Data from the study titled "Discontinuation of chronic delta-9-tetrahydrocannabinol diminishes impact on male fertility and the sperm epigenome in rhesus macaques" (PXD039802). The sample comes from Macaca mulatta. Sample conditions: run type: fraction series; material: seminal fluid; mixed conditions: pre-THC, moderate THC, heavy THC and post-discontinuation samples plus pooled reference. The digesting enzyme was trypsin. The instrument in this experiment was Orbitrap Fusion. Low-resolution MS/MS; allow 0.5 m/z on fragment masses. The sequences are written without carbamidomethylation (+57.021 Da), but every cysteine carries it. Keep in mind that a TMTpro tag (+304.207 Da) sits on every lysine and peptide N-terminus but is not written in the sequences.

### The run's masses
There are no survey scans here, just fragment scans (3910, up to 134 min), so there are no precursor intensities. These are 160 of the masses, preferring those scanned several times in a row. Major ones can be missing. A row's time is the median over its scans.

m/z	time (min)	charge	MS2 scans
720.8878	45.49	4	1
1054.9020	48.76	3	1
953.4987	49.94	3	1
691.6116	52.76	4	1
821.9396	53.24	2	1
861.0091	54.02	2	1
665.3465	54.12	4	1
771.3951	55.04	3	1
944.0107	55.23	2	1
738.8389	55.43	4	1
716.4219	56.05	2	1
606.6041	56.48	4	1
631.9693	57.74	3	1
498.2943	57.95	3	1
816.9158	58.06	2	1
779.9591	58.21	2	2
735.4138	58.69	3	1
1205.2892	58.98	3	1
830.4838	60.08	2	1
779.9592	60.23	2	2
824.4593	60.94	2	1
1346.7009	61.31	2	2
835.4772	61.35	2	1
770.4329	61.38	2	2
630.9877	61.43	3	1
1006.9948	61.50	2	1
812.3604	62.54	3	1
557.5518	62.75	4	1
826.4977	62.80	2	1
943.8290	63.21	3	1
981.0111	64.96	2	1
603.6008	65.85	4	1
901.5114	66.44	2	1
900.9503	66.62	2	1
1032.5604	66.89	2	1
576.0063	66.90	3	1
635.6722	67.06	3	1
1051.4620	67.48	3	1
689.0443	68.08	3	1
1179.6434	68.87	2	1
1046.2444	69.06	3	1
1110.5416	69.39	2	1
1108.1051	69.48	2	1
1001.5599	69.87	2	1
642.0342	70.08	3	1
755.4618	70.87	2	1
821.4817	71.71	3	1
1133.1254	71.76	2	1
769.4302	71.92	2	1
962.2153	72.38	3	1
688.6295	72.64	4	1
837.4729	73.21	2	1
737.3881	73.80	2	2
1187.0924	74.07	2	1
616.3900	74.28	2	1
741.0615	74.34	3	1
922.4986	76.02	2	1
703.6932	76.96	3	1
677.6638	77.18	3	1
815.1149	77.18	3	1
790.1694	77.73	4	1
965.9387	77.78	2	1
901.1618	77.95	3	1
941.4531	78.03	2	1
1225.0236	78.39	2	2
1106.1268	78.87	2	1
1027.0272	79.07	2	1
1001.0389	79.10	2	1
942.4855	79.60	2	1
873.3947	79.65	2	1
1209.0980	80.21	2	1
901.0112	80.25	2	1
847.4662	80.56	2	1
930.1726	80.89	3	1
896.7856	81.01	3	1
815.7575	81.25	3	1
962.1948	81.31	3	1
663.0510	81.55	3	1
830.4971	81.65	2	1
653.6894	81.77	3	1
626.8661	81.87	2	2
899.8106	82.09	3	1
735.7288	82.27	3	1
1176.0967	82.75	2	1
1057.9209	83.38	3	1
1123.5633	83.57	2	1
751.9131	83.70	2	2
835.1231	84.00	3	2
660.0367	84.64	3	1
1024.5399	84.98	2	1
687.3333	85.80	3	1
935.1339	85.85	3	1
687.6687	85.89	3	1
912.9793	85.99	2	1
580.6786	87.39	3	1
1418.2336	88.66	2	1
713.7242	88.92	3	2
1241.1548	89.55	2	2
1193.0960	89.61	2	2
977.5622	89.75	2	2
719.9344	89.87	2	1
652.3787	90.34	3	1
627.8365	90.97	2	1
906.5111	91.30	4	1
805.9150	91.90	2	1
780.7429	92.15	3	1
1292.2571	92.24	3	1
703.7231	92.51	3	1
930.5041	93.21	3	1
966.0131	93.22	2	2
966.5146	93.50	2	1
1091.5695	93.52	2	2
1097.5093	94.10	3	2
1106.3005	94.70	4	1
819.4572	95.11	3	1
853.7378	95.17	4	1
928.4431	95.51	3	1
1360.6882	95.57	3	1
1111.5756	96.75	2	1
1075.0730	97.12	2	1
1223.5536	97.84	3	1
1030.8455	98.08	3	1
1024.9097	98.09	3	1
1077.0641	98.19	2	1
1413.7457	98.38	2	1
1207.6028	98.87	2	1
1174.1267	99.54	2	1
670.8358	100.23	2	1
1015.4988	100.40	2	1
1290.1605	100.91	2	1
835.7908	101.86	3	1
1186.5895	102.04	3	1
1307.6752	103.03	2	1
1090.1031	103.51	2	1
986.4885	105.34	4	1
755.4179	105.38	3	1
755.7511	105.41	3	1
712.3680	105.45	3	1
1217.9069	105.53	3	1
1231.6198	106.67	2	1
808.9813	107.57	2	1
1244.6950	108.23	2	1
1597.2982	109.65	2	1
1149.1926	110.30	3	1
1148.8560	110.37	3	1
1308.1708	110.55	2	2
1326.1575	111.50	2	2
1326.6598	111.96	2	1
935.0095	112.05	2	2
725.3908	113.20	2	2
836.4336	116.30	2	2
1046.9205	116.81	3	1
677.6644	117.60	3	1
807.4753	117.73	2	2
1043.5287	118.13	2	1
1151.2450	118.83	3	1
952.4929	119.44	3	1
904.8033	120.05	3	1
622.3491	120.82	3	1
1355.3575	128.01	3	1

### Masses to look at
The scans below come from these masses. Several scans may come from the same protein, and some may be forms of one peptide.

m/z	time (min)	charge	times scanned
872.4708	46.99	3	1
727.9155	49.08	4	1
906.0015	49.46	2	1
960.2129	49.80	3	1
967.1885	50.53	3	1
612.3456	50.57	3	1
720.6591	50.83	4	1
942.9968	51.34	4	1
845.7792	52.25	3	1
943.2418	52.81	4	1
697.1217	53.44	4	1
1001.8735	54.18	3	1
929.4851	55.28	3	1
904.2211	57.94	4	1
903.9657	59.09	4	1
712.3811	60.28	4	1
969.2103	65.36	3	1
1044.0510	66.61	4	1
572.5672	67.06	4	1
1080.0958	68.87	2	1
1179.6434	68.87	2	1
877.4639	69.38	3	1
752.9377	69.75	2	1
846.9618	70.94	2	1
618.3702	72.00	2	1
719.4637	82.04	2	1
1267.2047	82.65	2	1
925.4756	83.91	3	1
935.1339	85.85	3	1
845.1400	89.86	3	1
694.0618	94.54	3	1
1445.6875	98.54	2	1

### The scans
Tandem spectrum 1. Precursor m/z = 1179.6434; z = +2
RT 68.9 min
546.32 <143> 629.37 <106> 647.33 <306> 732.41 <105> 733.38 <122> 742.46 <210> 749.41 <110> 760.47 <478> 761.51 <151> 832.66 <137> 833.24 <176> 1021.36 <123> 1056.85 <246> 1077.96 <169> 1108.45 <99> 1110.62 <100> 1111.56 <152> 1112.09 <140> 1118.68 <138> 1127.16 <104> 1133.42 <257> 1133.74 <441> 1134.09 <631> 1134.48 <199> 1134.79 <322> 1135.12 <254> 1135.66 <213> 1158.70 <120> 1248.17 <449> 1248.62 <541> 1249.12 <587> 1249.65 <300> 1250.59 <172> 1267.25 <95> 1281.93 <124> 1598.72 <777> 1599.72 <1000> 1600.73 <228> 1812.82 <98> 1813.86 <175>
Assigned peaks:
| m/z | ion |
|---|---|
| 1598.72 | y11 |
| 760.47 | b4 |
| 647.33 | b3 |
| 742.46 | b4-H2O |
| 761.51 | b4 M+1 |
| 546.32 | b2 |
| 629.37 | b3-H2O |
| 732.41 | a4 |
| 1812.82 | y13 |
Best match: QITIPSQEQEYSQKA
Confidence: favoured
From: Semenogelin II (A0A5F8AN13), if the peptide is right

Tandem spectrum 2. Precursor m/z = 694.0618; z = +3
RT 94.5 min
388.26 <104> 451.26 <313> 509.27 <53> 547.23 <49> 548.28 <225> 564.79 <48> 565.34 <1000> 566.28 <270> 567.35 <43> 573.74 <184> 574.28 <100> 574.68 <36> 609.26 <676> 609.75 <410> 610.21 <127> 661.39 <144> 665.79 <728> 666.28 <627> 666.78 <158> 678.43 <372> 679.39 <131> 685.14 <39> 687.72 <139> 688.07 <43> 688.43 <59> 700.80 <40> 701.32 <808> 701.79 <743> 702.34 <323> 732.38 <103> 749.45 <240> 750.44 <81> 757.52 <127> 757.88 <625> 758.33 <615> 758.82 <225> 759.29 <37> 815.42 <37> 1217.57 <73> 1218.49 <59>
Assigned peaks: no assignments
Best match: unassigned

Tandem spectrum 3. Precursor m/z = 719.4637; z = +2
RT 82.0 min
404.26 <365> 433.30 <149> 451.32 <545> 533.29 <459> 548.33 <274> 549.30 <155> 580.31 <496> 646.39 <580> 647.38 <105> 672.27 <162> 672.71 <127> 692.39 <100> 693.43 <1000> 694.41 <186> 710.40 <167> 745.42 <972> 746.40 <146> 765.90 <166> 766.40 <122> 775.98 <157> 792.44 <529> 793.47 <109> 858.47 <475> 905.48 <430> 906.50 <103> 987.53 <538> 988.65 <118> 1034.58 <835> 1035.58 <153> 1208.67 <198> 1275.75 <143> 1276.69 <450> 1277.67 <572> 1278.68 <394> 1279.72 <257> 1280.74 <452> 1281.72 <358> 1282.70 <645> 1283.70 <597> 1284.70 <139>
Assigned peaks:
| m/z | ion |
|---|---|
| 693.43 | y3 |
| 745.42 | b4 |
| 1034.58 | y6 |
| 646.39 | b3 |
| 451.32 | y1 |
| 987.53 | b6 |
| 792.44 | y4 |
| 580.31 | y2 |
| 858.47 | b5 |
| 533.29 | b2 |
| 905.48 | y5 |
| 404.26 | b1 |
| 694.41 | y3 M+1 |
| 710.40 | parent-H2O^2 |
| 1035.58 | y6 M+1 |
| 433.30 | y1-H2O |
| 746.40 | b4 M+1 |
| 988.65 | b6 M+1 |
| 793.47 | y4 M+1 |
| 647.38 | b3 M+1 |
| 906.50 | y5 M+1 |
Best match: VELVLEK
Confidence: secure
From: Ganglioside GM2 activator (GM2A, F6WMW1)

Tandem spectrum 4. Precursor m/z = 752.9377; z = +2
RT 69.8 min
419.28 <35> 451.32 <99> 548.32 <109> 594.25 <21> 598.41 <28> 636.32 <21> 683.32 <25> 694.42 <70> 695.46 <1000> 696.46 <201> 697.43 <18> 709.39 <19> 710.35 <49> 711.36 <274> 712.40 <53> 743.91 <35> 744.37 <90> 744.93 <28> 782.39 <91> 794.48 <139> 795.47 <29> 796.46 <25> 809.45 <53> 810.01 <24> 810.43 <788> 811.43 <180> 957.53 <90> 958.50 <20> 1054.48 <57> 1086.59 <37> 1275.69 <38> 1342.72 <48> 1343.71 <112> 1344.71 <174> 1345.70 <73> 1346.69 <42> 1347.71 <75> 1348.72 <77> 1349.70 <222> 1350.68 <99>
Assigned peaks:
| m/z | ion |
|---|---|
| 695.46 | y3 |
| 810.43 | b4 |
| 711.36 | b3 |
| 696.46 | y3 M+1 |
| 811.43 | b4 M+1 |
| 794.48 | y4 |
| 548.32 | b2 |
| 451.32 | y1 |
| 782.39 | a4 |
| 957.53 | y5 |
| 694.42 | b3-NH3 |
| 1054.48 | b6 |
| 712.40 | b3 M+1 |
| 1086.59 | y6 |
| 419.28 | b1 |
| 743.91 | parent-H2O^2 |
| 795.47 | y4 M+1 |
| 598.41 | y2 |
| 683.32 | a3 |
| 958.50 | y5 M+1 |
Best match: NEYVPFK
Confidence: probable

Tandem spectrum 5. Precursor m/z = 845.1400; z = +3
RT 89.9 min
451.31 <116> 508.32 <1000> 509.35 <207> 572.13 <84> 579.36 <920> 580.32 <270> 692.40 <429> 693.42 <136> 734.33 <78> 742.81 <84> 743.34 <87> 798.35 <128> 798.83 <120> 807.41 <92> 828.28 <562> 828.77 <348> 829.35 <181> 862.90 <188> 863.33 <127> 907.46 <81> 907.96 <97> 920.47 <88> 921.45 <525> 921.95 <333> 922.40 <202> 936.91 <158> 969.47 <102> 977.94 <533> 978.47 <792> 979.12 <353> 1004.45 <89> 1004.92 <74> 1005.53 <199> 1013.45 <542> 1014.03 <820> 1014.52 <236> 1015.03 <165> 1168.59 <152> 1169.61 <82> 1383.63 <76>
Assigned peaks:
| m/z | ion |
|---|---|
| 508.32 | y2 |
| 579.36 | y3 |
| 1014.03 | b16^2 |
| 978.47 | b15^2 |
| 921.45 | b14^2 |
| 692.40 | y4 |
| 580.32 | y3 M+1 |
| 509.35 | y2 M+1 |
| 1005.53 | b7 |
| 1168.59 | b8 |
| 693.42 | y4 M+1 |
| 798.35 | b12-H2O^2 |
| 451.31 | y1 |
| 969.47 | b15-H2O^2 or b15-NH3^2 |
| 807.41 | b12^2 |
| 1004.45 | b16-H2O^2 |
| 920.47 | y6 |
| 743.34 | b11^2 |
| 1169.61 | b8 M+1 |
| 1383.63 | b10 |
Best match: VVSQSSIYSQTEN[+0.9840]LIAGK
Confidence: favoured
From: Semenogelin II (A0A5F8AN13), if the peptide is right

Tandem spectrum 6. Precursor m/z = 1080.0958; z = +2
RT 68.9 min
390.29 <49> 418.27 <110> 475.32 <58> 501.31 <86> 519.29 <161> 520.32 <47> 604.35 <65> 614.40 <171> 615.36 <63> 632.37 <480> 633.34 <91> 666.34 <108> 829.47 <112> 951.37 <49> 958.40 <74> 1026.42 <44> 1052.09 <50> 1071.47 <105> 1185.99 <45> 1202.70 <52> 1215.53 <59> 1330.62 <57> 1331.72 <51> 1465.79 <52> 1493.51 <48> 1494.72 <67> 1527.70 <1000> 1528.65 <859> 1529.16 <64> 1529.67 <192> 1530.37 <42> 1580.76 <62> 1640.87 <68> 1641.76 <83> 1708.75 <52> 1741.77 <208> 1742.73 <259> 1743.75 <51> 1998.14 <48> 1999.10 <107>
Assigned peaks:
| m/z | ion |
|---|---|
| 1527.70 | y10 |
| 1528.65 | y10 M+1 |
| 632.37 | b3 |
| 1742.73 | y12 M+1 |
| 1741.77 | y12 |
| 614.40 | b3-H2O |
| 519.29 | b2 |
| 829.47 | y4 |
| 418.27 | b1 |
| 666.34 | y3 |
| 633.34 | b3 M+1 |
| 501.31 | b2-H2O |
| 1641.76 | y11 M+1 |
| 958.40 | y5 |
| 1640.87 | y11 |
| 604.35 | a3 |
| 1580.76 | b11 |
| 1215.53 | y7 |
| 1330.62 | b9 |
| 1708.75 | b12 |
| 1465.79 | a10 |
| 1331.72 | b9 M+1 |
| 390.29 | a1 |
| 520.32 | b2 M+1 |
Best match: ITIPSQEQEYSQK
Confidence: secure
From: Semenogelin II (A0A5F8AN13)

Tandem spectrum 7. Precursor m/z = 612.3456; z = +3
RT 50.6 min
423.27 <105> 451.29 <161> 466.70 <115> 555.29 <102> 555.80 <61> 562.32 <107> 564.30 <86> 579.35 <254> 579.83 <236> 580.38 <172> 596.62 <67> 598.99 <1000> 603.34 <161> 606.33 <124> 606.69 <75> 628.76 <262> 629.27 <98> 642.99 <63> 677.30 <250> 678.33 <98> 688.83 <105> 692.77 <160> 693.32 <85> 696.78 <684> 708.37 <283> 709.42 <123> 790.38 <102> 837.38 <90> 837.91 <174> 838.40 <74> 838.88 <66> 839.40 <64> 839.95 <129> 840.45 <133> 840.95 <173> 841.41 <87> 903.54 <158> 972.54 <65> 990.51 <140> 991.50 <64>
Assigned peaks:
| m/z | ion |
|---|---|
| 708.37 | y3 |
| 628.76 | b8^2 |
| 579.35 | y2 |
| 677.30 | b3 |
| 579.83 | y7^2 |
| 451.29 | y1 |
| 903.54 | b5 |
| 990.51 | b6 |
| 606.33 | parent-H2O^3 |
| 709.42 | y3 M+1 |
| 466.70 | y5^2 |
| 562.32 | b2 |
| 423.27 | y4^2 |
| 555.29 | b7-H2O^2 |
| 790.38 | b4 |
| 678.33 | b3 M+1 |
| 564.30 | b7^2 |
| 972.54 | b6-H2O |
| 991.50 | b6 M+1 |
Best match: EQDLLSHEQK
Confidence: secure
From: Semenogelin II (A0A5F8AN13)

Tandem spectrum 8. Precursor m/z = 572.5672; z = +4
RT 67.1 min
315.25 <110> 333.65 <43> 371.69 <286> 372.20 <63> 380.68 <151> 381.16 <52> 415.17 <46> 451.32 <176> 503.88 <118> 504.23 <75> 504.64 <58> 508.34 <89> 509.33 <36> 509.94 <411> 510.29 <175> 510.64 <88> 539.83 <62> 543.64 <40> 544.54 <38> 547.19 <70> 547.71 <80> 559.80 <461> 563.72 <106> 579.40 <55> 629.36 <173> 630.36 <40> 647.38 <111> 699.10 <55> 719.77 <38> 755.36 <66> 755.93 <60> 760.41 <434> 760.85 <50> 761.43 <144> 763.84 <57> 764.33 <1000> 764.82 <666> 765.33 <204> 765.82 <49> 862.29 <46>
Assigned peaks:
| m/z | ion |
|---|---|
| 764.33 | y10^2 |
| 760.41 | b4 |
| 451.32 | y1 |
| 629.36 | b3-H2O |
| 380.68 | b4^2 |
| 647.38 | b3 |
| 579.40 | y2 |
| 333.65 | y3^2 |
Best match: QITIPSQEQEYSQK
Confidence: secure
From: Semenogelin II (A0A5F8AN13)

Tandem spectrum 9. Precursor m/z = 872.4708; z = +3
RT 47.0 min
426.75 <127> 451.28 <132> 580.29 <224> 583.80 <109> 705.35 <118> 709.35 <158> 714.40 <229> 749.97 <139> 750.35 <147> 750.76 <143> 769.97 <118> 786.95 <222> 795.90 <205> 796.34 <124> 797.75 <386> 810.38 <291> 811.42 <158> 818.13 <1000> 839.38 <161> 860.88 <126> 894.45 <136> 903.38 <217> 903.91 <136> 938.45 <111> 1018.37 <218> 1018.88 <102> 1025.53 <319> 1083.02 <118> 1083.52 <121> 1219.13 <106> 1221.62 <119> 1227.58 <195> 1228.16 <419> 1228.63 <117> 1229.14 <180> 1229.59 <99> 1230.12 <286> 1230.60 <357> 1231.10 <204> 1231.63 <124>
Assigned peaks:
| m/z | ion |
|---|---|
| 1025.53 | y6 |
| 810.38 | y4 |
| 714.40 | b8^2 |
| 580.29 | y2 |
| 786.95 | b9-H2O^2 |
| 1018.37 | b13^2 |
| 903.38 | b11^2 |
| 795.90 | b9^2 |
| 839.38 | b10^2 |
| 709.35 | y3 |
| 811.42 | y4 M+1 |
| 894.45 | b11-H2O^2 |
| 451.28 | y1 |
| 426.75 | b2^2 |
| 1083.52 | b14^2 |
| 705.35 | b8-H2O^2 |
| 938.45 | y5 |
| 583.80 | b5^2 |
Best match: KDVSQSSSYSQTEEK
Confidence: secure
From: Semenogelin II (A0A5F8AN13)

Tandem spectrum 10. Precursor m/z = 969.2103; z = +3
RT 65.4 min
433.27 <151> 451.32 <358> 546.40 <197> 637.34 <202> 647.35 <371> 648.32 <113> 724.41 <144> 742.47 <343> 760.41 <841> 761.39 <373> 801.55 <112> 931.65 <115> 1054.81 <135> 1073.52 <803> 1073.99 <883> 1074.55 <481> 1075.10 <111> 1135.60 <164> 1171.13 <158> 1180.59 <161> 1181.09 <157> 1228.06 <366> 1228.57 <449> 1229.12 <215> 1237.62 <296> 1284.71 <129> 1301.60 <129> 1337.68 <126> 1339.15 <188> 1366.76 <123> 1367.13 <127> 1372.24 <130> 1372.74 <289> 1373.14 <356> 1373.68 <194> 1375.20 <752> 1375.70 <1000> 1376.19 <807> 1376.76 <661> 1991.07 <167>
Compared with scan 8, this peptide measures about 618.37 Da heavier. Recurring here: that scan's b3, b4 and y1. Moved by the same mass, divided by the ion's charge: scan 8's y10^2 to 1073.99 (y13^2 here).
Assigned peaks:
| m/z | ion |
|---|---|
| 1073.99 | y13^2 |
| 760.41 | b4 |
| 1228.57 | b16^2 |
| 761.39 | b4 M+1 |
| 647.35 | b3 |
| 451.32 | y1 |
| 742.47 | b4-H2O |
| 1237.62 | y16^2 |
| 637.34 | y3 |
| 546.40 | b2 |
| 1135.60 | b14^2 |
| 1180.59 | y15^2 |
| 1171.13 | b15^2 |
| 433.27 | b1 |
| 724.41 | y7^2 |
| 1284.71 | y6 |
| 648.32 | b3 M+1 |
Best match: QITIPSQEQEYSQKAN[+0.9840]K
Confidence: favoured
Alternatives: QITIPSQEQEYSQ[+0.9840]KANK (outside chance)
From: Semenogelin II (A0A5F8AN13)

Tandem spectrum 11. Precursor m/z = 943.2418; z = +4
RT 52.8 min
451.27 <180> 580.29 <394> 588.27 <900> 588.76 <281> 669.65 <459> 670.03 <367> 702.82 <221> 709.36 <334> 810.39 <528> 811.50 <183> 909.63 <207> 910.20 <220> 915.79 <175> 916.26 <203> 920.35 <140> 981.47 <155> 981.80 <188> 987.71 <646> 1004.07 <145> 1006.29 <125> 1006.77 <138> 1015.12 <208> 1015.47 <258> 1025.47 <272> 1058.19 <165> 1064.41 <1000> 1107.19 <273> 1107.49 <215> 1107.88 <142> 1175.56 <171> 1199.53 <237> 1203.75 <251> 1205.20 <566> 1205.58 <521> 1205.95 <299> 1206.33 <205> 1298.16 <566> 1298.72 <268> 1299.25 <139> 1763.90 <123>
Relative to scan 9, this peptide measures about 1154.55 Da heavier. Shared peaks include scan 9's y1, y2, y3, y4 and y6. Shifted by that mass, divided by the ion's charge: scan 9's b2^2 to 1004.07 (b12^2 here).
Assigned peaks:
| m/z | ion |
|---|---|
| 1064.41 | b23^3 |
| 588.27 | b7^2 |
| 987.71 | b21^3 |
| 1298.16 | y18^2 |
| 810.39 | y4 |
| 669.65 | b12^3 |
| 580.29 | y2 |
| 709.36 | y3 |
| 1107.19 | b24^3 |
| 1025.47 | y6 |
| 702.82 | b13^3 |
| 811.50 | y4 M+1 |
| 451.27 | y1 |
| 915.79 | b19^3 |
| 1175.56 | b7 |
| 1004.07 | b12^2 |
| 920.35 | y5-H2O |
| 1763.90 | y13 |
Best match: RLHYGEN[+0.9840]GVQKDVSQSSSYSQTEEK
Confidence: favoured
From: Semenogelin II (A0A5F8AN13), if the peptide is right

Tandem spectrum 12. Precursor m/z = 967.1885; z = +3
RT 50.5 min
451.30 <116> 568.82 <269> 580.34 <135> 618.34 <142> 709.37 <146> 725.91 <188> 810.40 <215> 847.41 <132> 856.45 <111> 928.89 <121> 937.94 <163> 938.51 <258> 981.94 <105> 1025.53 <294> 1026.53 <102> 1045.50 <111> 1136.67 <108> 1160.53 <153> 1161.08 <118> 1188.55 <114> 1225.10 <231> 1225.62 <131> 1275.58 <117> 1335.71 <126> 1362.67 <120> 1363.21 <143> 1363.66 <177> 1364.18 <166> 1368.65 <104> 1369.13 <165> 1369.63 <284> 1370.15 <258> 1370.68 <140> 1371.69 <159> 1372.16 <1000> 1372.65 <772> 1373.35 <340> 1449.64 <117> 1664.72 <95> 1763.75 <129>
Relative to scan 9, this peptide measures about 284.15 Da heavier. The peaks in common include scan 9's y1, y2, y3, y4, y5 and y6. Moved by the same mass, divided by the ion's charge: scan 9's b2^2 to 568.82 (b5^2 here), b8^2 to 856.45 (b11^2 here), b9^2 to 937.94 (b12^2 here), b10^2 to 981.94 (b13^2 here), b11^2 to 1045.50 (b14^2 here).
Assigned peaks:
| m/z | ion |
|---|---|
| 1025.53 | y6 |
| 568.82 | b5^2 |
| 938.51 | y5 |
| 1225.10 | b17^2 |
| 810.40 | y4 |
| 937.94 | b12^2 |
| 1160.53 | b16^2 |
| 709.37 | y3 |
| 618.34 | b6^2 |
| 580.34 | y2 |
| 1763.75 | y13 |
| 928.89 | b12-H2O^2 |
| 1362.67 | y9 |
| 1275.58 | y8 |
| 1449.64 | y10 |
| 451.30 | y1 |
| 1188.55 | y7 |
| 856.45 | b11^2 |
| 1045.50 | b14^2 |
| 1136.67 | b5 |
| 981.94 | b13^2 |
| 1026.53 | y6 M+1 |
| 1664.72 | y12 |
Best match: GVQKDVSQSSSYSQTEEK
Confidence: secure
From: Semenogelin II (A0A5F8AN13)

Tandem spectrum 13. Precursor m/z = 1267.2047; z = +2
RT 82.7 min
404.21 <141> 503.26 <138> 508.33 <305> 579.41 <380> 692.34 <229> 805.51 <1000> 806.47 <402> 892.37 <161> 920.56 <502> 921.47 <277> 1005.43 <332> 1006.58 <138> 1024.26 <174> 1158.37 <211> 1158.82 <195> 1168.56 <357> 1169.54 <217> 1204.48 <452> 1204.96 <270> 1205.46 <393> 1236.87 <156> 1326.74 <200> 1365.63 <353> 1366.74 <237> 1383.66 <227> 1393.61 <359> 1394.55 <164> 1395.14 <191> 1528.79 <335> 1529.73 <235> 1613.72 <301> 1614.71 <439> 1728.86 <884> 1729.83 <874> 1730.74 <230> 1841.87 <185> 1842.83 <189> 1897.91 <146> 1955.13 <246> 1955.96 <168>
Assigned peaks:
| m/z | ion |
|---|---|
| 805.51 | y5 or b5 |
| 1728.86 | y13 |
| 1729.83 | y13 M+1 |
| 920.56 | y6 |
| 579.41 | y3 |
| 1168.56 | b8 |
| 1365.63 | y10 |
| 1528.79 | y11 |
| 1005.43 | b7 |
| 508.33 | y2 |
| 1613.72 | b12 |
| 921.47 | y6 M+1 |
| 1955.13 | b15 |
| 1529.73 | y11 M+1 |
| 692.34 | y4 |
| 1383.66 | b10 |
| 1169.54 | b8 M+1 |
| 1842.83 | b14 M+1 |
| 1841.87 | b14 |
| 1955.96 | b15 M+1 |
| 892.37 | b6 |
| 404.21 | b1 |
| 503.26 | b2 |
| 1006.58 | b7 M+1 |
Best match: VVSQSSIYSQTEN[+0.9840]LIAGK
Confidence: probable
From: Semenogelin II (A0A5F8AN13)

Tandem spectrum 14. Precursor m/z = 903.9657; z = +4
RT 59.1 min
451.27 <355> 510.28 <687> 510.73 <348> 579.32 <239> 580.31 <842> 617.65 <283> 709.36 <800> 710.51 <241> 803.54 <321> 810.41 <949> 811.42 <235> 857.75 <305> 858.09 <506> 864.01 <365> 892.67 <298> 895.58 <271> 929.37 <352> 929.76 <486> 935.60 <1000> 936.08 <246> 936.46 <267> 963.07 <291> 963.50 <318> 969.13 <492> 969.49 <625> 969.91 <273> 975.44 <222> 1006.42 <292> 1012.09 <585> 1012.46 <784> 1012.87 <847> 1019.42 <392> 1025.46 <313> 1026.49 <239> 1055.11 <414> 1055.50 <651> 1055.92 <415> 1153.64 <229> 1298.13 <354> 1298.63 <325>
Compared with scan 12, this peptide measures about 713.29 Da heavier. The peaks in common include that scan's y1, y2, y3, y4 and y6. Shifted by that mass, divided by the ion's charge: that scan's b6^2 to 975.44 (b12^2 here).
Assigned peaks:
| m/z | ion |
|---|---|
| 810.41 | y4 |
| 580.31 | y2 |
| 709.36 | y3 |
| 1012.09 | b22^3 |
| 1055.11 | b23^3 |
| 451.27 | y1 |
| 1298.13 | y18^2 |
| 1025.46 | y6 |
| 892.67 | b19^3 |
| 710.51 | y3 M+1 |
| 1026.49 | y6 M+1 |
| 811.42 | y4 M+1 |
| 975.44 | b12^2 |
Best match: LHYGENGVQKDVSQSSSYSQTEEK
Confidence: probable
From: Semenogelin II (A0A5F8AN13)

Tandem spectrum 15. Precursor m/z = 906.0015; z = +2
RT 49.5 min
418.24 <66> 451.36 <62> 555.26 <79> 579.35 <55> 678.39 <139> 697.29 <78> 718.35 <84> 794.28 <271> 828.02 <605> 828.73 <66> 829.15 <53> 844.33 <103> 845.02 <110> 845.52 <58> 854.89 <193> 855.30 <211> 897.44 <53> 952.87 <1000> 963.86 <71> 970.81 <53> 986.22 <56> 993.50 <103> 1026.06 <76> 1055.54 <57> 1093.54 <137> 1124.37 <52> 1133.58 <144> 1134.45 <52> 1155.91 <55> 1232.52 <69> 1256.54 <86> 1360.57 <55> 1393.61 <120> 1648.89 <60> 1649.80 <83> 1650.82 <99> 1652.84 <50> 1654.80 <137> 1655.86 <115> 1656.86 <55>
Assigned peaks:
| m/z | ion |
|---|---|
| 1133.58 | b7 |
| 678.39 | y3 |
| 1093.54 | y7 |
| 1393.61 | y9 |
| 1256.54 | y8 |
| 718.35 | b3 |
| 555.26 | b2 |
| 697.29 | y9^2 |
| 1232.52 | b8 |
| 418.24 | b1 |
| 451.36 | y1 |
| 579.35 | y2 |
| 1360.57 | b9 |
| 1134.45 | b7 M+1 |
Best match: LHYGENDVQK
Confidence: secure
From: Semenogelin II (A0A5F8AN13)

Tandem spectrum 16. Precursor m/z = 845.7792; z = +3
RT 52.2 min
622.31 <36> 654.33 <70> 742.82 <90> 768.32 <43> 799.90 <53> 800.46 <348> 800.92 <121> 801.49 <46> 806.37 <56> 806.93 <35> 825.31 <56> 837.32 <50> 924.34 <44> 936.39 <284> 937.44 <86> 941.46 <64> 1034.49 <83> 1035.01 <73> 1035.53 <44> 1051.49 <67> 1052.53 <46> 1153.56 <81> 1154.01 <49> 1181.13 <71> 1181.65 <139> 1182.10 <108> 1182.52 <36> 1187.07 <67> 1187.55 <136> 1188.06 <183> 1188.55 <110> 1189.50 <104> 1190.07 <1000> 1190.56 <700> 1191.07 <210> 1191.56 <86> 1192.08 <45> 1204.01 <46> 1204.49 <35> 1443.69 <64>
Assigned peaks:
| m/z | ion |
|---|---|
| 800.46 | b9^2 |
| 936.39 | y8 |
| 742.82 | b8^2 or y10^2 |
| 937.44 | y8 M+1 |
| 1034.49 | y16^2 or b7-H2O |
| 1181.13 | b16^2 |
| 654.33 | b3 |
| 1051.49 | y9 |
| 941.46 | y14^2 |
| 825.31 | b5 |
| 806.37 | y11^2 |
| 837.32 | y7 |
| 924.34 | b6 |
| 768.32 | b4 |
| 622.31 | y5 |
Best match: YGENGVQKDVSQSSICR
Confidence: secure
From: Semenogelin II (A0A5F8AN13)

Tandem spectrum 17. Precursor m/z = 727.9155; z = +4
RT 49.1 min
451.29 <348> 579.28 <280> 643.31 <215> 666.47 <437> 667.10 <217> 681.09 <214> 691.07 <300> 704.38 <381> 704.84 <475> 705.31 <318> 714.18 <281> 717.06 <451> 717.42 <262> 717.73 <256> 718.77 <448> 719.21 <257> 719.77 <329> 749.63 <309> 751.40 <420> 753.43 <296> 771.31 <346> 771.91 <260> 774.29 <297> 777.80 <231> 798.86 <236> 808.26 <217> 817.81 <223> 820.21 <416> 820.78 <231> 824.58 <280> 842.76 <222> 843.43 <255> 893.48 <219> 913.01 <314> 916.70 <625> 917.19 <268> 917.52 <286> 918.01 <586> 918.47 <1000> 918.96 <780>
Assigned peaks:
| m/z | ion |
|---|---|
| 666.47 | y3 |
| 751.40 | y10^2 |
| 820.21 | b16^3 |
| 704.38 | b7^2 |
| 451.29 | y1 |
| 753.43 | b8^2 |
| 579.28 | y2 |
| 808.26 | y11^2 |
Best match: SQKQITIPSQEQEHSQK
Confidence: probable
From: Semenogelin II (A0A5F8AN13)

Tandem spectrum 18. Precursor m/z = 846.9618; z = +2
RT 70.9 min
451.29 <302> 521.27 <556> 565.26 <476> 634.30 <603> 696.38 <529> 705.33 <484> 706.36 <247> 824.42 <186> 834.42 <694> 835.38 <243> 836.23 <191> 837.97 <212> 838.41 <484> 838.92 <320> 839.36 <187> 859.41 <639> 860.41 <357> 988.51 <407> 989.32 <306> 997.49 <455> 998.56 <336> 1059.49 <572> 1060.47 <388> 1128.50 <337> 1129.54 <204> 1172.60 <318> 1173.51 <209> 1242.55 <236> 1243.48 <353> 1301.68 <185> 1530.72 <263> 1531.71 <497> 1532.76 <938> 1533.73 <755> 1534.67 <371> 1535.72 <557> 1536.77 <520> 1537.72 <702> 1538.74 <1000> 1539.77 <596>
Assigned peaks:
| m/z | ion |
|---|---|
| 834.42 | b5 |
| 859.41 | y4 |
| 634.30 | b3 |
| 1059.49 | y6 |
| 521.27 | b2 |
| 696.38 | y3 |
| 705.33 | b4 |
| 565.26 | y2 |
| 997.49 | b6 |
| 988.51 | y5 |
| 1060.47 | y6 M+1 |
| 860.41 | y4 M+1 |
| 1128.50 | b7 |
| 998.56 | b6 M+1 |
| 838.92 | parent-NH3^2 |
| 1172.60 | y7 |
| 989.32 | y5 M+1 |
| 451.29 | y1 |
| 706.36 | b4 M+1 |
| 835.38 | b5 M+1 |
| 1242.55 | b8 |
| 837.97 | parent-H2O^2 |
| 1173.51 | y7 M+1 |
| 1129.54 | b7 M+1 |
| 1301.68 | y8 |
Best match: SEIAEYMNK
Confidence: secure
From: Alpha-amylase (AMY2B, H9EX43)

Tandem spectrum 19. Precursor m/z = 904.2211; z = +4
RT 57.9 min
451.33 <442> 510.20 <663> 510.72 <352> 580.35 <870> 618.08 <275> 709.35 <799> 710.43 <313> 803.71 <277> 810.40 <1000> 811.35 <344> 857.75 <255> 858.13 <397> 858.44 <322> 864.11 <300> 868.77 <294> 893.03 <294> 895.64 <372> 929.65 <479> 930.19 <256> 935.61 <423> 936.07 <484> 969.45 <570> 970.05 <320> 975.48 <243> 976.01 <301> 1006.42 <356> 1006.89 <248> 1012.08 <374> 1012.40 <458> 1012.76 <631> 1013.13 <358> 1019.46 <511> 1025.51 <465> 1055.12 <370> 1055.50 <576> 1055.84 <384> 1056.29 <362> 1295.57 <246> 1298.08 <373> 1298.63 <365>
Against scan 14, this peptide measures about 1.02 Da heavier. The peaks in common include that scan's b22^3, b23^3, y1, y2, y3, y4, y6 and y18^2.
Assigned peaks:
| m/z | ion |
|---|---|
| 810.40 | y4 |
| 580.35 | y2 |
| 709.35 | y3 |
| 510.20 | b6^2 |
| 1055.50 | b23^3 |
| 969.45 | b21^3 |
| 1019.46 | b6 |
| 1025.51 | y6 |
| 1012.40 | b22^3 |
| 451.33 | y1 |
| 935.61 | b20^3 |
| 1298.08 | y18^2 |
| 811.35 | y4 M+1 |
| 710.43 | y3 M+1 |
| 976.01 | b12^2 |
| 864.11 | b18^3 |
| 868.77 | b10^2 |
| 893.03 | b19^3 |
| 803.71 | b17-H2O^3 or b17-NH3^3 |
| 1295.57 | b18^2 |
Best match: LHYGEN[+0.9840]GVQKDVSQSSSYSQTEEK
Confidence: favoured
From: Semenogelin II (A0A5F8AN13), if the peptide is right

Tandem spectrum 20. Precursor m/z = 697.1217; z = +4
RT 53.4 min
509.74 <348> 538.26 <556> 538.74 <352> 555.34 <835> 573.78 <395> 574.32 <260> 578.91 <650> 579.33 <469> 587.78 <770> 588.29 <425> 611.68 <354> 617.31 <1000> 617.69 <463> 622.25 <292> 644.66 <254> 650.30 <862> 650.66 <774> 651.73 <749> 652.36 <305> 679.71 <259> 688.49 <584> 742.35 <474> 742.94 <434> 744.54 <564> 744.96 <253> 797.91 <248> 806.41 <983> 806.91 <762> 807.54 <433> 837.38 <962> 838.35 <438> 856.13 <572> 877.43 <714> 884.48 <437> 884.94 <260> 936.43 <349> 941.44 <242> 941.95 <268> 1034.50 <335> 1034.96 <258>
Compared with scan 16, this peptide measures about 250.14 Da heavier. Shared peaks include that scan's y5, y7, y8, y11^2 and y14^2.
Assigned peaks:
| m/z | ion |
|---|---|
| 806.41 | y11^2 |
| 837.38 | y7 |
| 555.34 | b2 |
| 587.78 | b8^2 |
| 856.13 | y12^2 |
| 744.54 | y17^3 |
| 538.26 | b7^2 or y11^3 |
| 742.35 | y10^2 |
| 838.35 | y7 M+1 |
| 884.48 | y13^2 |
| 936.43 | y8 |
| 509.74 | b6^2 |
| 1034.50 | y16^2 |
| 622.25 | y5 |
| 941.95 | y14^2 |
| 679.71 | b13^3 |
| 797.91 | y11-NH3^2 or y11-H2O^2 |
Best match: LHYGENGVQKDVSQSSICR
Confidence: secure
From: Semenogelin II (A0A5F8AN13)

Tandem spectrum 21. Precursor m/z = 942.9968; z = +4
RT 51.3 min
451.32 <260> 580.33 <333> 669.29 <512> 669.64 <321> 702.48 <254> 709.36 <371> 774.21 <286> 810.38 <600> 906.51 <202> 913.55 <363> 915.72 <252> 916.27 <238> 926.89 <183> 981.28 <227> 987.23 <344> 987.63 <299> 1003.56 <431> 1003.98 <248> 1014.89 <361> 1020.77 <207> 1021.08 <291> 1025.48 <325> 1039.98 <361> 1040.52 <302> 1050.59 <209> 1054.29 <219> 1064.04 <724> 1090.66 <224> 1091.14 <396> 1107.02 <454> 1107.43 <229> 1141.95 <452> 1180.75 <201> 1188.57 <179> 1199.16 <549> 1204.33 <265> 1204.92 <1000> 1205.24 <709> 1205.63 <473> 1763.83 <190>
Compared with scan 14, the neutral mass is about 156.12 Da heavier. Recurring here: scan 14's y1, y2, y3, y4 and y6. Moved by the same mass, divided by the ion's charge: scan 14's b22^3 to 1064.04 (b23^3 here), b23^3 to 1107.02 (b24^3 here).
Assigned peaks:
| m/z | ion |
|---|---|
| 1064.04 | b23^3 |
| 810.38 | y4 |
| 669.29 | b12^3 |
| 1107.02 | b24^3 |
| 1003.56 | b12^2 |
| 709.36 | y3 |
| 913.55 | b5-H2O |
| 987.23 | b21^3 |
| 580.33 | y2 |
| 1025.48 | y6 |
| 1021.08 | b22^3 |
| 774.21 | b15^3 |
| 1204.33 | b16^2 |
| 451.32 | y1 |
| 702.48 | b13^3 |
| 915.72 | b19^3 |
| 1763.83 | y13 |
| 1188.57 | y7 |
Best match: RLHYGENGVQKDVSQSSSYSQTEEK
Confidence: probable
From: Semenogelin II (A0A5F8AN13)

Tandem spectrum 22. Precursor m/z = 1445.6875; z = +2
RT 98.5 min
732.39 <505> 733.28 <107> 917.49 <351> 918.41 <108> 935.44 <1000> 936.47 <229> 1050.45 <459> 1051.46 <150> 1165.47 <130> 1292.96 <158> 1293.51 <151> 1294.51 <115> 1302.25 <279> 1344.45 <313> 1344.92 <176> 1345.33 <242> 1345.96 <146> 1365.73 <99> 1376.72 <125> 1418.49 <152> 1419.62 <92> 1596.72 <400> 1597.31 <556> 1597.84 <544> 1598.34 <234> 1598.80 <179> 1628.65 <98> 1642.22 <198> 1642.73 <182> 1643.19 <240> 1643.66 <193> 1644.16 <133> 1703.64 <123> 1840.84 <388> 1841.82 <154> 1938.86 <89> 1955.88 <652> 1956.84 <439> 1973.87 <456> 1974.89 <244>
Assigned peaks:
| m/z | ion |
|---|---|
| 935.44 | y9 |
| 1955.88 | b14 |
| 732.39 | b4 |
| 1956.84 | b14 M+1 |
| 936.47 | y9 M+1 |
| 733.28 | b4 M+1 |
| 1938.86 | b14-NH3 |
Best match: NVVDGEPFTNWYDNGSNQVAFGR
Confidence: uncertain
Alternatives: NVVDGQPFTNWYDNGSNQVAFGR with an M+1 precursor (outside chance)
From: Alpha-amylase (AMY2B, H9EX43) (or a close relative), if the peptide is right

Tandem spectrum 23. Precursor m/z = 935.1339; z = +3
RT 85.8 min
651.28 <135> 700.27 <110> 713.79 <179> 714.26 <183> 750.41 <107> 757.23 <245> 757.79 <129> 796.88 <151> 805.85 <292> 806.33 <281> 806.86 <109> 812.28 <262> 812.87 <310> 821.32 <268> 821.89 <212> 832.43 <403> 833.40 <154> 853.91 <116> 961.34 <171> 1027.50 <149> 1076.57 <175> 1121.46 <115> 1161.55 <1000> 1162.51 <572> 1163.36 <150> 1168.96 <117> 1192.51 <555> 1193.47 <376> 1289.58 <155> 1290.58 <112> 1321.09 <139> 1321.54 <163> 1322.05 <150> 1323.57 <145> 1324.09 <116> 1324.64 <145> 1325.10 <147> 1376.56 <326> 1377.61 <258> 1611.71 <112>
Assigned peaks:
| m/z | ion |
|---|---|
| 1162.51 | y9 |
| 1192.51 | b8 |
| 832.43 | b5 |
| 806.33 | y13^2 |
| 821.32 | b12^2 |
| 812.28 | b12-H2O^2 |
| 757.23 | b11^2 |
| 714.26 | b10^2 |
| 961.34 | b6 |
| 1289.58 | b9 |
| 833.40 | b5 M+1 |
| 1163.36 | y9 M+1 |
| 1027.50 | b15^2 |
| 651.28 | y5 |
| 1168.96 | b18^2 |
| 1121.46 | b7 |
| 1611.71 | y13 |
| 750.41 | y6 |
Best match: LLEGDECAPHSQPWQ[+0.9840]VALYER
Confidence: uncertain
Alternatives: LLEGDECAPHSQ[+0.9840]PWQVALYER (uncertain)
From: Peptidase S1 domain-containing protein (EGK_10941, A0A8J8YBV7)

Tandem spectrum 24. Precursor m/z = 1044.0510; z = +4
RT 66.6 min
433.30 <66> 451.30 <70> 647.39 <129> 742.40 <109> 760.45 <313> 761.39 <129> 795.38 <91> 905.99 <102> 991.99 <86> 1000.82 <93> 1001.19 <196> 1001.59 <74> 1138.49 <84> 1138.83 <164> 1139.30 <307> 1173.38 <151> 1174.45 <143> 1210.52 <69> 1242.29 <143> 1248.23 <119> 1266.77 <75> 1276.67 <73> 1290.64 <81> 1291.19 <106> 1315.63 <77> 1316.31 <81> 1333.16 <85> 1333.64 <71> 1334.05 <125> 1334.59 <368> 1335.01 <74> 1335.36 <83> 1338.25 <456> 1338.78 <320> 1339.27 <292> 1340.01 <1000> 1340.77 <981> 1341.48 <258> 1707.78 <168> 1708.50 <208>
Assigned peaks:
| m/z | ion |
|---|---|
| 760.45 | b4 |
| 1001.19 | b18^3 |
| 1707.78 | y24^2 |
| 1138.83 | y24^3 |
| 1173.38 | y10 |
| 761.39 | b4 M+1 |
| 647.39 | b3 |
| 1334.05 | b27^3 |
| 742.40 | b4-H2O |
| 905.99 | y18^3 |
| 795.38 | y7 |
| 1290.64 | b26^3 |
| 1276.67 | y17^2 |
Best match: QITIPSQEQEYSQKAN[+0.9840]KISYQSSSTEER
Confidence: outside chance
Alternatives: QITIPSQEQEYSQKANKISYQ[+0.9840]SSSTEER (outside chance); QITIPSQEQEYSQ[+0.9840]KANKISYQSSSTEER (outside chance); QITIPSQ[+0.9840]EQEYSQKANKISYQSSSTEER (outside chance)
From: Semenogelin II (A0A5F8AN13), if the peptide is right

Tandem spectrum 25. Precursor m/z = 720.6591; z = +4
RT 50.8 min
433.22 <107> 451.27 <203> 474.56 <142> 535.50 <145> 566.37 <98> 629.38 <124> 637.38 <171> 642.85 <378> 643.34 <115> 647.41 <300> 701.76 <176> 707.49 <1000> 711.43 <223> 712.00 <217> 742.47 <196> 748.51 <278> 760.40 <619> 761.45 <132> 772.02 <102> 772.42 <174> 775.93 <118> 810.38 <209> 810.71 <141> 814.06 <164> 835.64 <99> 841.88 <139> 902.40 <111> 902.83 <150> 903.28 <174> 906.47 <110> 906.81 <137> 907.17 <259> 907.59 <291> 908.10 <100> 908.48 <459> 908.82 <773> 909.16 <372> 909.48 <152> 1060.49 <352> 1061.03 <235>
Assigned peaks:
| m/z | ion |
|---|---|
| 707.49 | y13^3 |
| 760.40 | b4 |
| 642.85 | y6^2 |
| 1060.49 | y13^2 |
| 647.41 | b3 |
| 711.43 | y7^2 |
| 451.27 | y1 |
| 742.47 | b4-H2O |
| 637.38 | y3 |
| 535.50 | y4^2 |
| 841.88 | b12^2 |
| 761.45 | b4 M+1 |
| 629.38 | b3-H2O |
| 775.93 | y8^2 |
| 433.22 | b1 |
| 566.37 | y2 |
Best match: QITIPSQEQEHSQKAN[+0.9840]K
Confidence: probable
From: Semenogelin II (A0A5F8AN13)

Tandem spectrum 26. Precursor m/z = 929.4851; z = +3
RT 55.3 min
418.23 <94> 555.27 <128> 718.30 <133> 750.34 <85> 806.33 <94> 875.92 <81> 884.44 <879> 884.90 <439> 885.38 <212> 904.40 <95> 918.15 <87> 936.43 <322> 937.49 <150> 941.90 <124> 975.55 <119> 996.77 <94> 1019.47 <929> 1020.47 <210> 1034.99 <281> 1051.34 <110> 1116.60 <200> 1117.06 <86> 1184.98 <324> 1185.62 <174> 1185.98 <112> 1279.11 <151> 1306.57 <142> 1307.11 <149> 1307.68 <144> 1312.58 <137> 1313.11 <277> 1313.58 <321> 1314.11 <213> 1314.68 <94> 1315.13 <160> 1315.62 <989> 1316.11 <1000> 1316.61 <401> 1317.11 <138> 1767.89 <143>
Against scan 20, this peptide measures about 0.98 Da heavier. Shared peaks include that scan's b2, y8, y11^2, y13^2, y14^2 and y16^2.
Assigned peaks:
| m/z | ion |
|---|---|
| 1019.47 | b6 |
| 884.44 | y13^2 |
| 1184.98 | y18^2 |
| 936.43 | y8 |
| 1034.99 | y16^2 |
| 1020.47 | b6 M+1 |
| 1116.60 | y17^2 |
| 937.49 | y8 M+1 |
| 1307.11 | b18^2 |
| 1767.89 | y13 |
| 718.30 | b3 |
| 555.27 | b2 |
| 941.90 | y14^2 |
| 975.55 | b12^2 |
| 1051.34 | y9 |
| 904.40 | b5 |
| 806.33 | y11^2 |
| 418.23 | b1 |
| 750.34 | y6 |
| 875.92 | y13-NH3^2 or y13-H2O^2 |
Best match: LHYGEN[+0.9840]GVQKDVSQSSICR
Confidence: secure
From: Semenogelin II (A0A5F8AN13)

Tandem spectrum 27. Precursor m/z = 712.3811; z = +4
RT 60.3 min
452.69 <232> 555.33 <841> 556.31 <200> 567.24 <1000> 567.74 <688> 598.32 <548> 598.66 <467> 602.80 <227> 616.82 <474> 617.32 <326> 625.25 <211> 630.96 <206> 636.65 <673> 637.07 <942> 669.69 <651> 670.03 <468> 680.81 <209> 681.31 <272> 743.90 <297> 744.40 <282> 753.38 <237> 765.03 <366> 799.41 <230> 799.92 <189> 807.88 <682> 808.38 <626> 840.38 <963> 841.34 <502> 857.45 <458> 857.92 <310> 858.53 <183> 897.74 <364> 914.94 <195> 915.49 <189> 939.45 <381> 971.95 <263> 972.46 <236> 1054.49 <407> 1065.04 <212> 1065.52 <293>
Assigned peaks:
| m/z | ion |
|---|---|
| 567.24 | b7^2 |
| 840.38 | y7 |
| 555.33 | b2 |
| 807.88 | y11^2 |
| 841.34 | y7 M+1 |
| 616.82 | b8^2 |
| 670.03 | b12^3 |
| 598.66 | b10^3 |
| 857.45 | y12^2 |
| 1054.49 | y9 |
| 939.45 | y8 |
| 765.03 | y17^3 |
| 743.90 | y10^2 |
| 1065.52 | y16^2 |
| 681.31 | b9^2 |
| 971.95 | y14^2 |
| 753.38 | y6 |
| 452.69 | b5^2 |
| 625.25 | y5 |
| 556.31 | b2 M+1 |
| 914.94 | y13^2 |
Best match: LHYGENDVQKDVSQSSIYR
Confidence: secure
From: Semenogelin II (A0A5F8AN13)

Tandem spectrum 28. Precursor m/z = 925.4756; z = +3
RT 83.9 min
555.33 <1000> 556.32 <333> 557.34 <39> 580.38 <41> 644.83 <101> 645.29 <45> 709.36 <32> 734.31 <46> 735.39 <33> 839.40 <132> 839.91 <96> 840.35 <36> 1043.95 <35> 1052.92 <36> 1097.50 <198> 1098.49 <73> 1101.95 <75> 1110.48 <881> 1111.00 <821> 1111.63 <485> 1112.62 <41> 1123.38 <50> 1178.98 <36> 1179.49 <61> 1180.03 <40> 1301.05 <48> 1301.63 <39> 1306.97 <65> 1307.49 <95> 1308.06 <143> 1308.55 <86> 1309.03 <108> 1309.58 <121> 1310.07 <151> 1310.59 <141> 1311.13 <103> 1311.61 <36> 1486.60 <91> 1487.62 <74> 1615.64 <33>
Assigned peaks:
| m/z | ion |
|---|---|
| 555.33 | y5 |
| 1110.48 | b14^2 |
| 556.32 | y5 M+1 |
| 1097.50 | b7 |
| 839.40 | y12^2 |
| 644.83 | y9^2 |
| 1486.60 | b10 |
| 1487.62 | b10 M+1 |
| 1098.49 | b7 M+1 |
| 1179.49 | y18^2 |
| 580.38 | y8^2 |
| 1052.92 | b13^2 |
| 1043.95 | b13-H2O^2 |
| 1615.64 | b11 |
| 709.36 | b4 |
Best match: LGSFSWDNCDEGKDPAVIR
Confidence: probable
From: Ganglioside GM2 activator (GM2A, F6WMW1)

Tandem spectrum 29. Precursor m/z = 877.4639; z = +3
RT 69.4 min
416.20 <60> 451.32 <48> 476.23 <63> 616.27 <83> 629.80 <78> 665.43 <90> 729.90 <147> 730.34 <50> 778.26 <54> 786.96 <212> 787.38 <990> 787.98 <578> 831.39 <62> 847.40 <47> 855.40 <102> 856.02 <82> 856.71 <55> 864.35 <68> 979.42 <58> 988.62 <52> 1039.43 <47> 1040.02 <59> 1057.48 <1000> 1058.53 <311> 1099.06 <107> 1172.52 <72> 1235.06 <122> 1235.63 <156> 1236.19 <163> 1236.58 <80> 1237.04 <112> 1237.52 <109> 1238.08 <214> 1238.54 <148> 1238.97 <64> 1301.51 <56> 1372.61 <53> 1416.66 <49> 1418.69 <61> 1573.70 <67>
Assigned peaks:
| m/z | ion |
|---|---|
| 1057.48 | y10 |
| 787.38 | b8^2 |
| 1058.53 | y10 M+1 |
| 729.90 | b7^2 |
| 1099.06 | b14-H2O^2 |
| 665.43 | b6^2 |
| 616.27 | y6 |
| 629.80 | b5^2 |
| 1172.52 | y11 |
| 1573.70 | b8 |
| 476.23 | b3^2 |
| 831.39 | y8 |
| 416.20 | y4 |
| 1301.51 | y12 |
| 1372.61 | y13 |
| 1039.43 | y10-H2O |
Best match: KLTFCAEDPENTSISPGR
Confidence: secure
From: Endothelial lipase (LIPG, F6QUF1)

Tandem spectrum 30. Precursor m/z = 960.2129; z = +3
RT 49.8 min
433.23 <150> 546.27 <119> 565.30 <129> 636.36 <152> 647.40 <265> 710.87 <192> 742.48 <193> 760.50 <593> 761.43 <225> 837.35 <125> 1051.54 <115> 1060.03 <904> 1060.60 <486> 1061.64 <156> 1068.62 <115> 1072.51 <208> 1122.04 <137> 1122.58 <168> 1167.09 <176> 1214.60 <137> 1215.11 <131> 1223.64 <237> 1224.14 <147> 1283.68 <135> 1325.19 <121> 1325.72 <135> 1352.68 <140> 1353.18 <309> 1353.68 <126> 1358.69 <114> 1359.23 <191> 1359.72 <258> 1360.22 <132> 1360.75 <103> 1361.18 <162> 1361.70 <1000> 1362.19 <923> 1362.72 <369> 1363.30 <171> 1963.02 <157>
Against scan 25, the neutral mass is about 0.99 Da lighter. Shared peaks include scan 25's b1, b3, b4 and y13^2.
Assigned peaks:
| m/z | ion |
|---|---|
| 1060.03 | y13^2 |
| 760.50 | b4 |
| 647.40 | b3 |
| 1223.64 | y16^2 |
| 761.43 | b4 M+1 |
| 1072.51 | b7 |
| 742.48 | b4-H2O |
| 710.87 | y7^2 |
| 1167.09 | y15^2 |
| 1122.58 | b14^2 |
| 636.36 | y3 |
| 433.23 | b1 |
| 1214.60 | b16^2 or y16-H2O^2 |
| 1283.68 | y6 |
| 565.30 | y2 |
| 546.27 | b2 |
| 1068.62 | y4 |
Best match: QITIPSQEQEHSQKANK
Confidence: secure
From: Semenogelin II (A0A5F8AN13)

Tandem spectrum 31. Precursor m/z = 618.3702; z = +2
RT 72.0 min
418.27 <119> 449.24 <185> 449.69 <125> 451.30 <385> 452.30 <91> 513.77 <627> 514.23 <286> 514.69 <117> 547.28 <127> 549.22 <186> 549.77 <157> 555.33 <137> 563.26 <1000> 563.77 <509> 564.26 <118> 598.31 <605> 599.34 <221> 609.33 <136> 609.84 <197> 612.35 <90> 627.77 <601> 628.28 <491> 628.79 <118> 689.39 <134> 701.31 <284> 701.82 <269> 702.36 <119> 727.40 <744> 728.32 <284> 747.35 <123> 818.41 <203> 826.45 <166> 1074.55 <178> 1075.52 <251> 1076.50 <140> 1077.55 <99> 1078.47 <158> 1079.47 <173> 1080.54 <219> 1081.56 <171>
Assigned peaks:
| m/z | ion |
|---|---|
| 818.41 | y7 |
| 609.33 | parent-H2O^2 |
| 689.39 | y6 |
| 547.28 | b2 |
| 747.35 | b4 |
| 418.27 | b1 |
Best match: IESILSNR
Confidence: probable
From: Ganglioside GM2 activator (GM2A, F6WMW1)

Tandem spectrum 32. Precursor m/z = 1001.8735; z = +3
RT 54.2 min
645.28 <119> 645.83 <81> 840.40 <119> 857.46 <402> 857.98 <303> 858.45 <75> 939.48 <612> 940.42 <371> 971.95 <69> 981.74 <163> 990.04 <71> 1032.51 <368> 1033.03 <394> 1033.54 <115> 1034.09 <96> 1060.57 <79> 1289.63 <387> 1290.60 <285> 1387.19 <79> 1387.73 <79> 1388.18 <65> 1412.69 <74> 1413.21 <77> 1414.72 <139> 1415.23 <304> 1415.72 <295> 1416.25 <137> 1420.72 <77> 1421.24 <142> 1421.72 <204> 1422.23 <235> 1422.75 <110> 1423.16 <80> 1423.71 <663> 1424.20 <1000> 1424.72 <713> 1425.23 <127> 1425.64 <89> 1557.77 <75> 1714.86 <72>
Assigned peaks:
| m/z | ion |
|---|---|
| 939.48 | y8 |
| 857.46 | y12^2 |
| 1033.03 | b12^2 |
| 1289.63 | b8 |
| 940.42 | y8 M+1 |
| 1415.23 | b19^2 |
| 1290.60 | b8 M+1 |
| 840.40 | y7 |
| 645.28 | b8^2 |
| 1060.57 | b6 |
| 971.95 | y14^2 |
Best match: RLHYGENDVQKDVSQSSIYR with an M+1 precursor
Confidence: probable
From: Semenogelin II (A0A5F8AN13)

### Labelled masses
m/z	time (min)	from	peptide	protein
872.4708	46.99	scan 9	KDVSQSSSYSQTEEK	Semenogelin II (A0A5F8AN13)
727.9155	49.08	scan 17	SQKQITIPSQEQEHSQK	Semenogelin II (A0A5F8AN13)
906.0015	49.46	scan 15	LHYGENDVQK	Semenogelin II (A0A5F8AN13)
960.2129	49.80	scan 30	QITIPSQEQEHSQKANK	Semenogelin II (A0A5F8AN13)
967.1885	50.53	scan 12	GVQKDVSQSSSYSQTEEK	Semenogelin II (A0A5F8AN13)
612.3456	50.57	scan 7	EQDLLSHEQK	Semenogelin II (A0A5F8AN13)
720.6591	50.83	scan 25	QITIPSQEQEHSQKAN[+0.9840]K	Semenogelin II (A0A5F8AN13)
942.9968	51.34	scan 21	RLHYGENGVQKDVSQSSSYSQTEEK	Semenogelin II (A0A5F8AN13)
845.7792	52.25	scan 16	YGENGVQKDVSQSSICR	Semenogelin II (A0A5F8AN13)
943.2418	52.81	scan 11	RLHYGEN[+0.9840]GVQKDVSQSSSYSQTEEK (uncertain)	Semenogelin II (A0A5F8AN13), if the peptide is right
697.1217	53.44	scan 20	LHYGENGVQKDVSQSSICR	Semenogelin II (A0A5F8AN13)
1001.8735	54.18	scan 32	RLHYGENDVQKDVSQSSIYR with an M+1 precursor	Semenogelin II (A0A5F8AN13)
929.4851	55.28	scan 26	LHYGEN[+0.9840]GVQKDVSQSSICR	Semenogelin II (A0A5F8AN13)
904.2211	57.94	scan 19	LHYGEN[+0.9840]GVQKDVSQSSSYSQTEEK (uncertain)	Semenogelin II (A0A5F8AN13), if the peptide is right
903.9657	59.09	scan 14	LHYGENGVQKDVSQSSSYSQTEEK	Semenogelin II (A0A5F8AN13)
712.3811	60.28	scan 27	LHYGENDVQKDVSQSSIYR	Semenogelin II (A0A5F8AN13)
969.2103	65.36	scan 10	QITIPSQEQEYSQKAN[+0.9840]K (site uncertain)	Semenogelin II (A0A5F8AN13)
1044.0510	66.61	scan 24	QITIPSQEQEYSQKAN[+0.9840]KISYQSSSTEER (only a guess)	Semenogelin II (A0A5F8AN13), if the peptide is right
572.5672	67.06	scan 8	QITIPSQEQEYSQK	Semenogelin II (A0A5F8AN13)
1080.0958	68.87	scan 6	ITIPSQEQEYSQK	Semenogelin II (A0A5F8AN13)
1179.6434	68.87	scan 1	QITIPSQEQEYSQKA (uncertain)	Semenogelin II (A0A5F8AN13), if the peptide is right
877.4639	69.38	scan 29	KLTFCAEDPENTSISPGR	LIPG
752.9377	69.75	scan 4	NEYVPFK	-
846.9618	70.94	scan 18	SEIAEYMNK	AMY2B
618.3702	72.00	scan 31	IESILSNR	GM2A
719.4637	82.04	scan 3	VELVLEK	GM2A
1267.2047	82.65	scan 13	VVSQSSIYSQTEN[+0.9840]LIAGK	Semenogelin II (A0A5F8AN13)
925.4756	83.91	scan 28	LGSFSWDNCDEGKDPAVIR	GM2A
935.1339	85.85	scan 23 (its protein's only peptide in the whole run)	LLEGDECAPHSQPWQ[+0.9840]VALYER (site uncertain)	Peptidase S1 domain-containing protein (A0A8J8YBV7) (rests on one peptide)
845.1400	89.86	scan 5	VVSQSSIYSQTEN[+0.9840]LIAGK (uncertain)	Semenogelin II (A0A5F8AN13), if the peptide is right
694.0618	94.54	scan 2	unassigned	-
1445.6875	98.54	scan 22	NVVDGEPFTNWYDNGSNQVAFGR (uncertain)	AMY2B (or a close relative), if the peptide is right

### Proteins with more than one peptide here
- Scans 3, 28 and 31: 3 peptides of Ganglioside GM2 activator (GM2A, F6WMW1). These scans cover residues 65-83, 116-122 and 204-211 of its 227 residues.
- Scans 6, 7, 8, 9, 10, 12, 13, 14, 15, 16, 17, 20, 21, 25, 26, 27, 30 and 32: 16 peptides of Semenogelin II (A0A5F8AN13). These scans cover residues 412-430, 443-459, 471-490, 531-555, 560-579, 662-679 and 708-717 of its 756 residues. Scans 1, 5, 11, 19 and 24 may belong here too.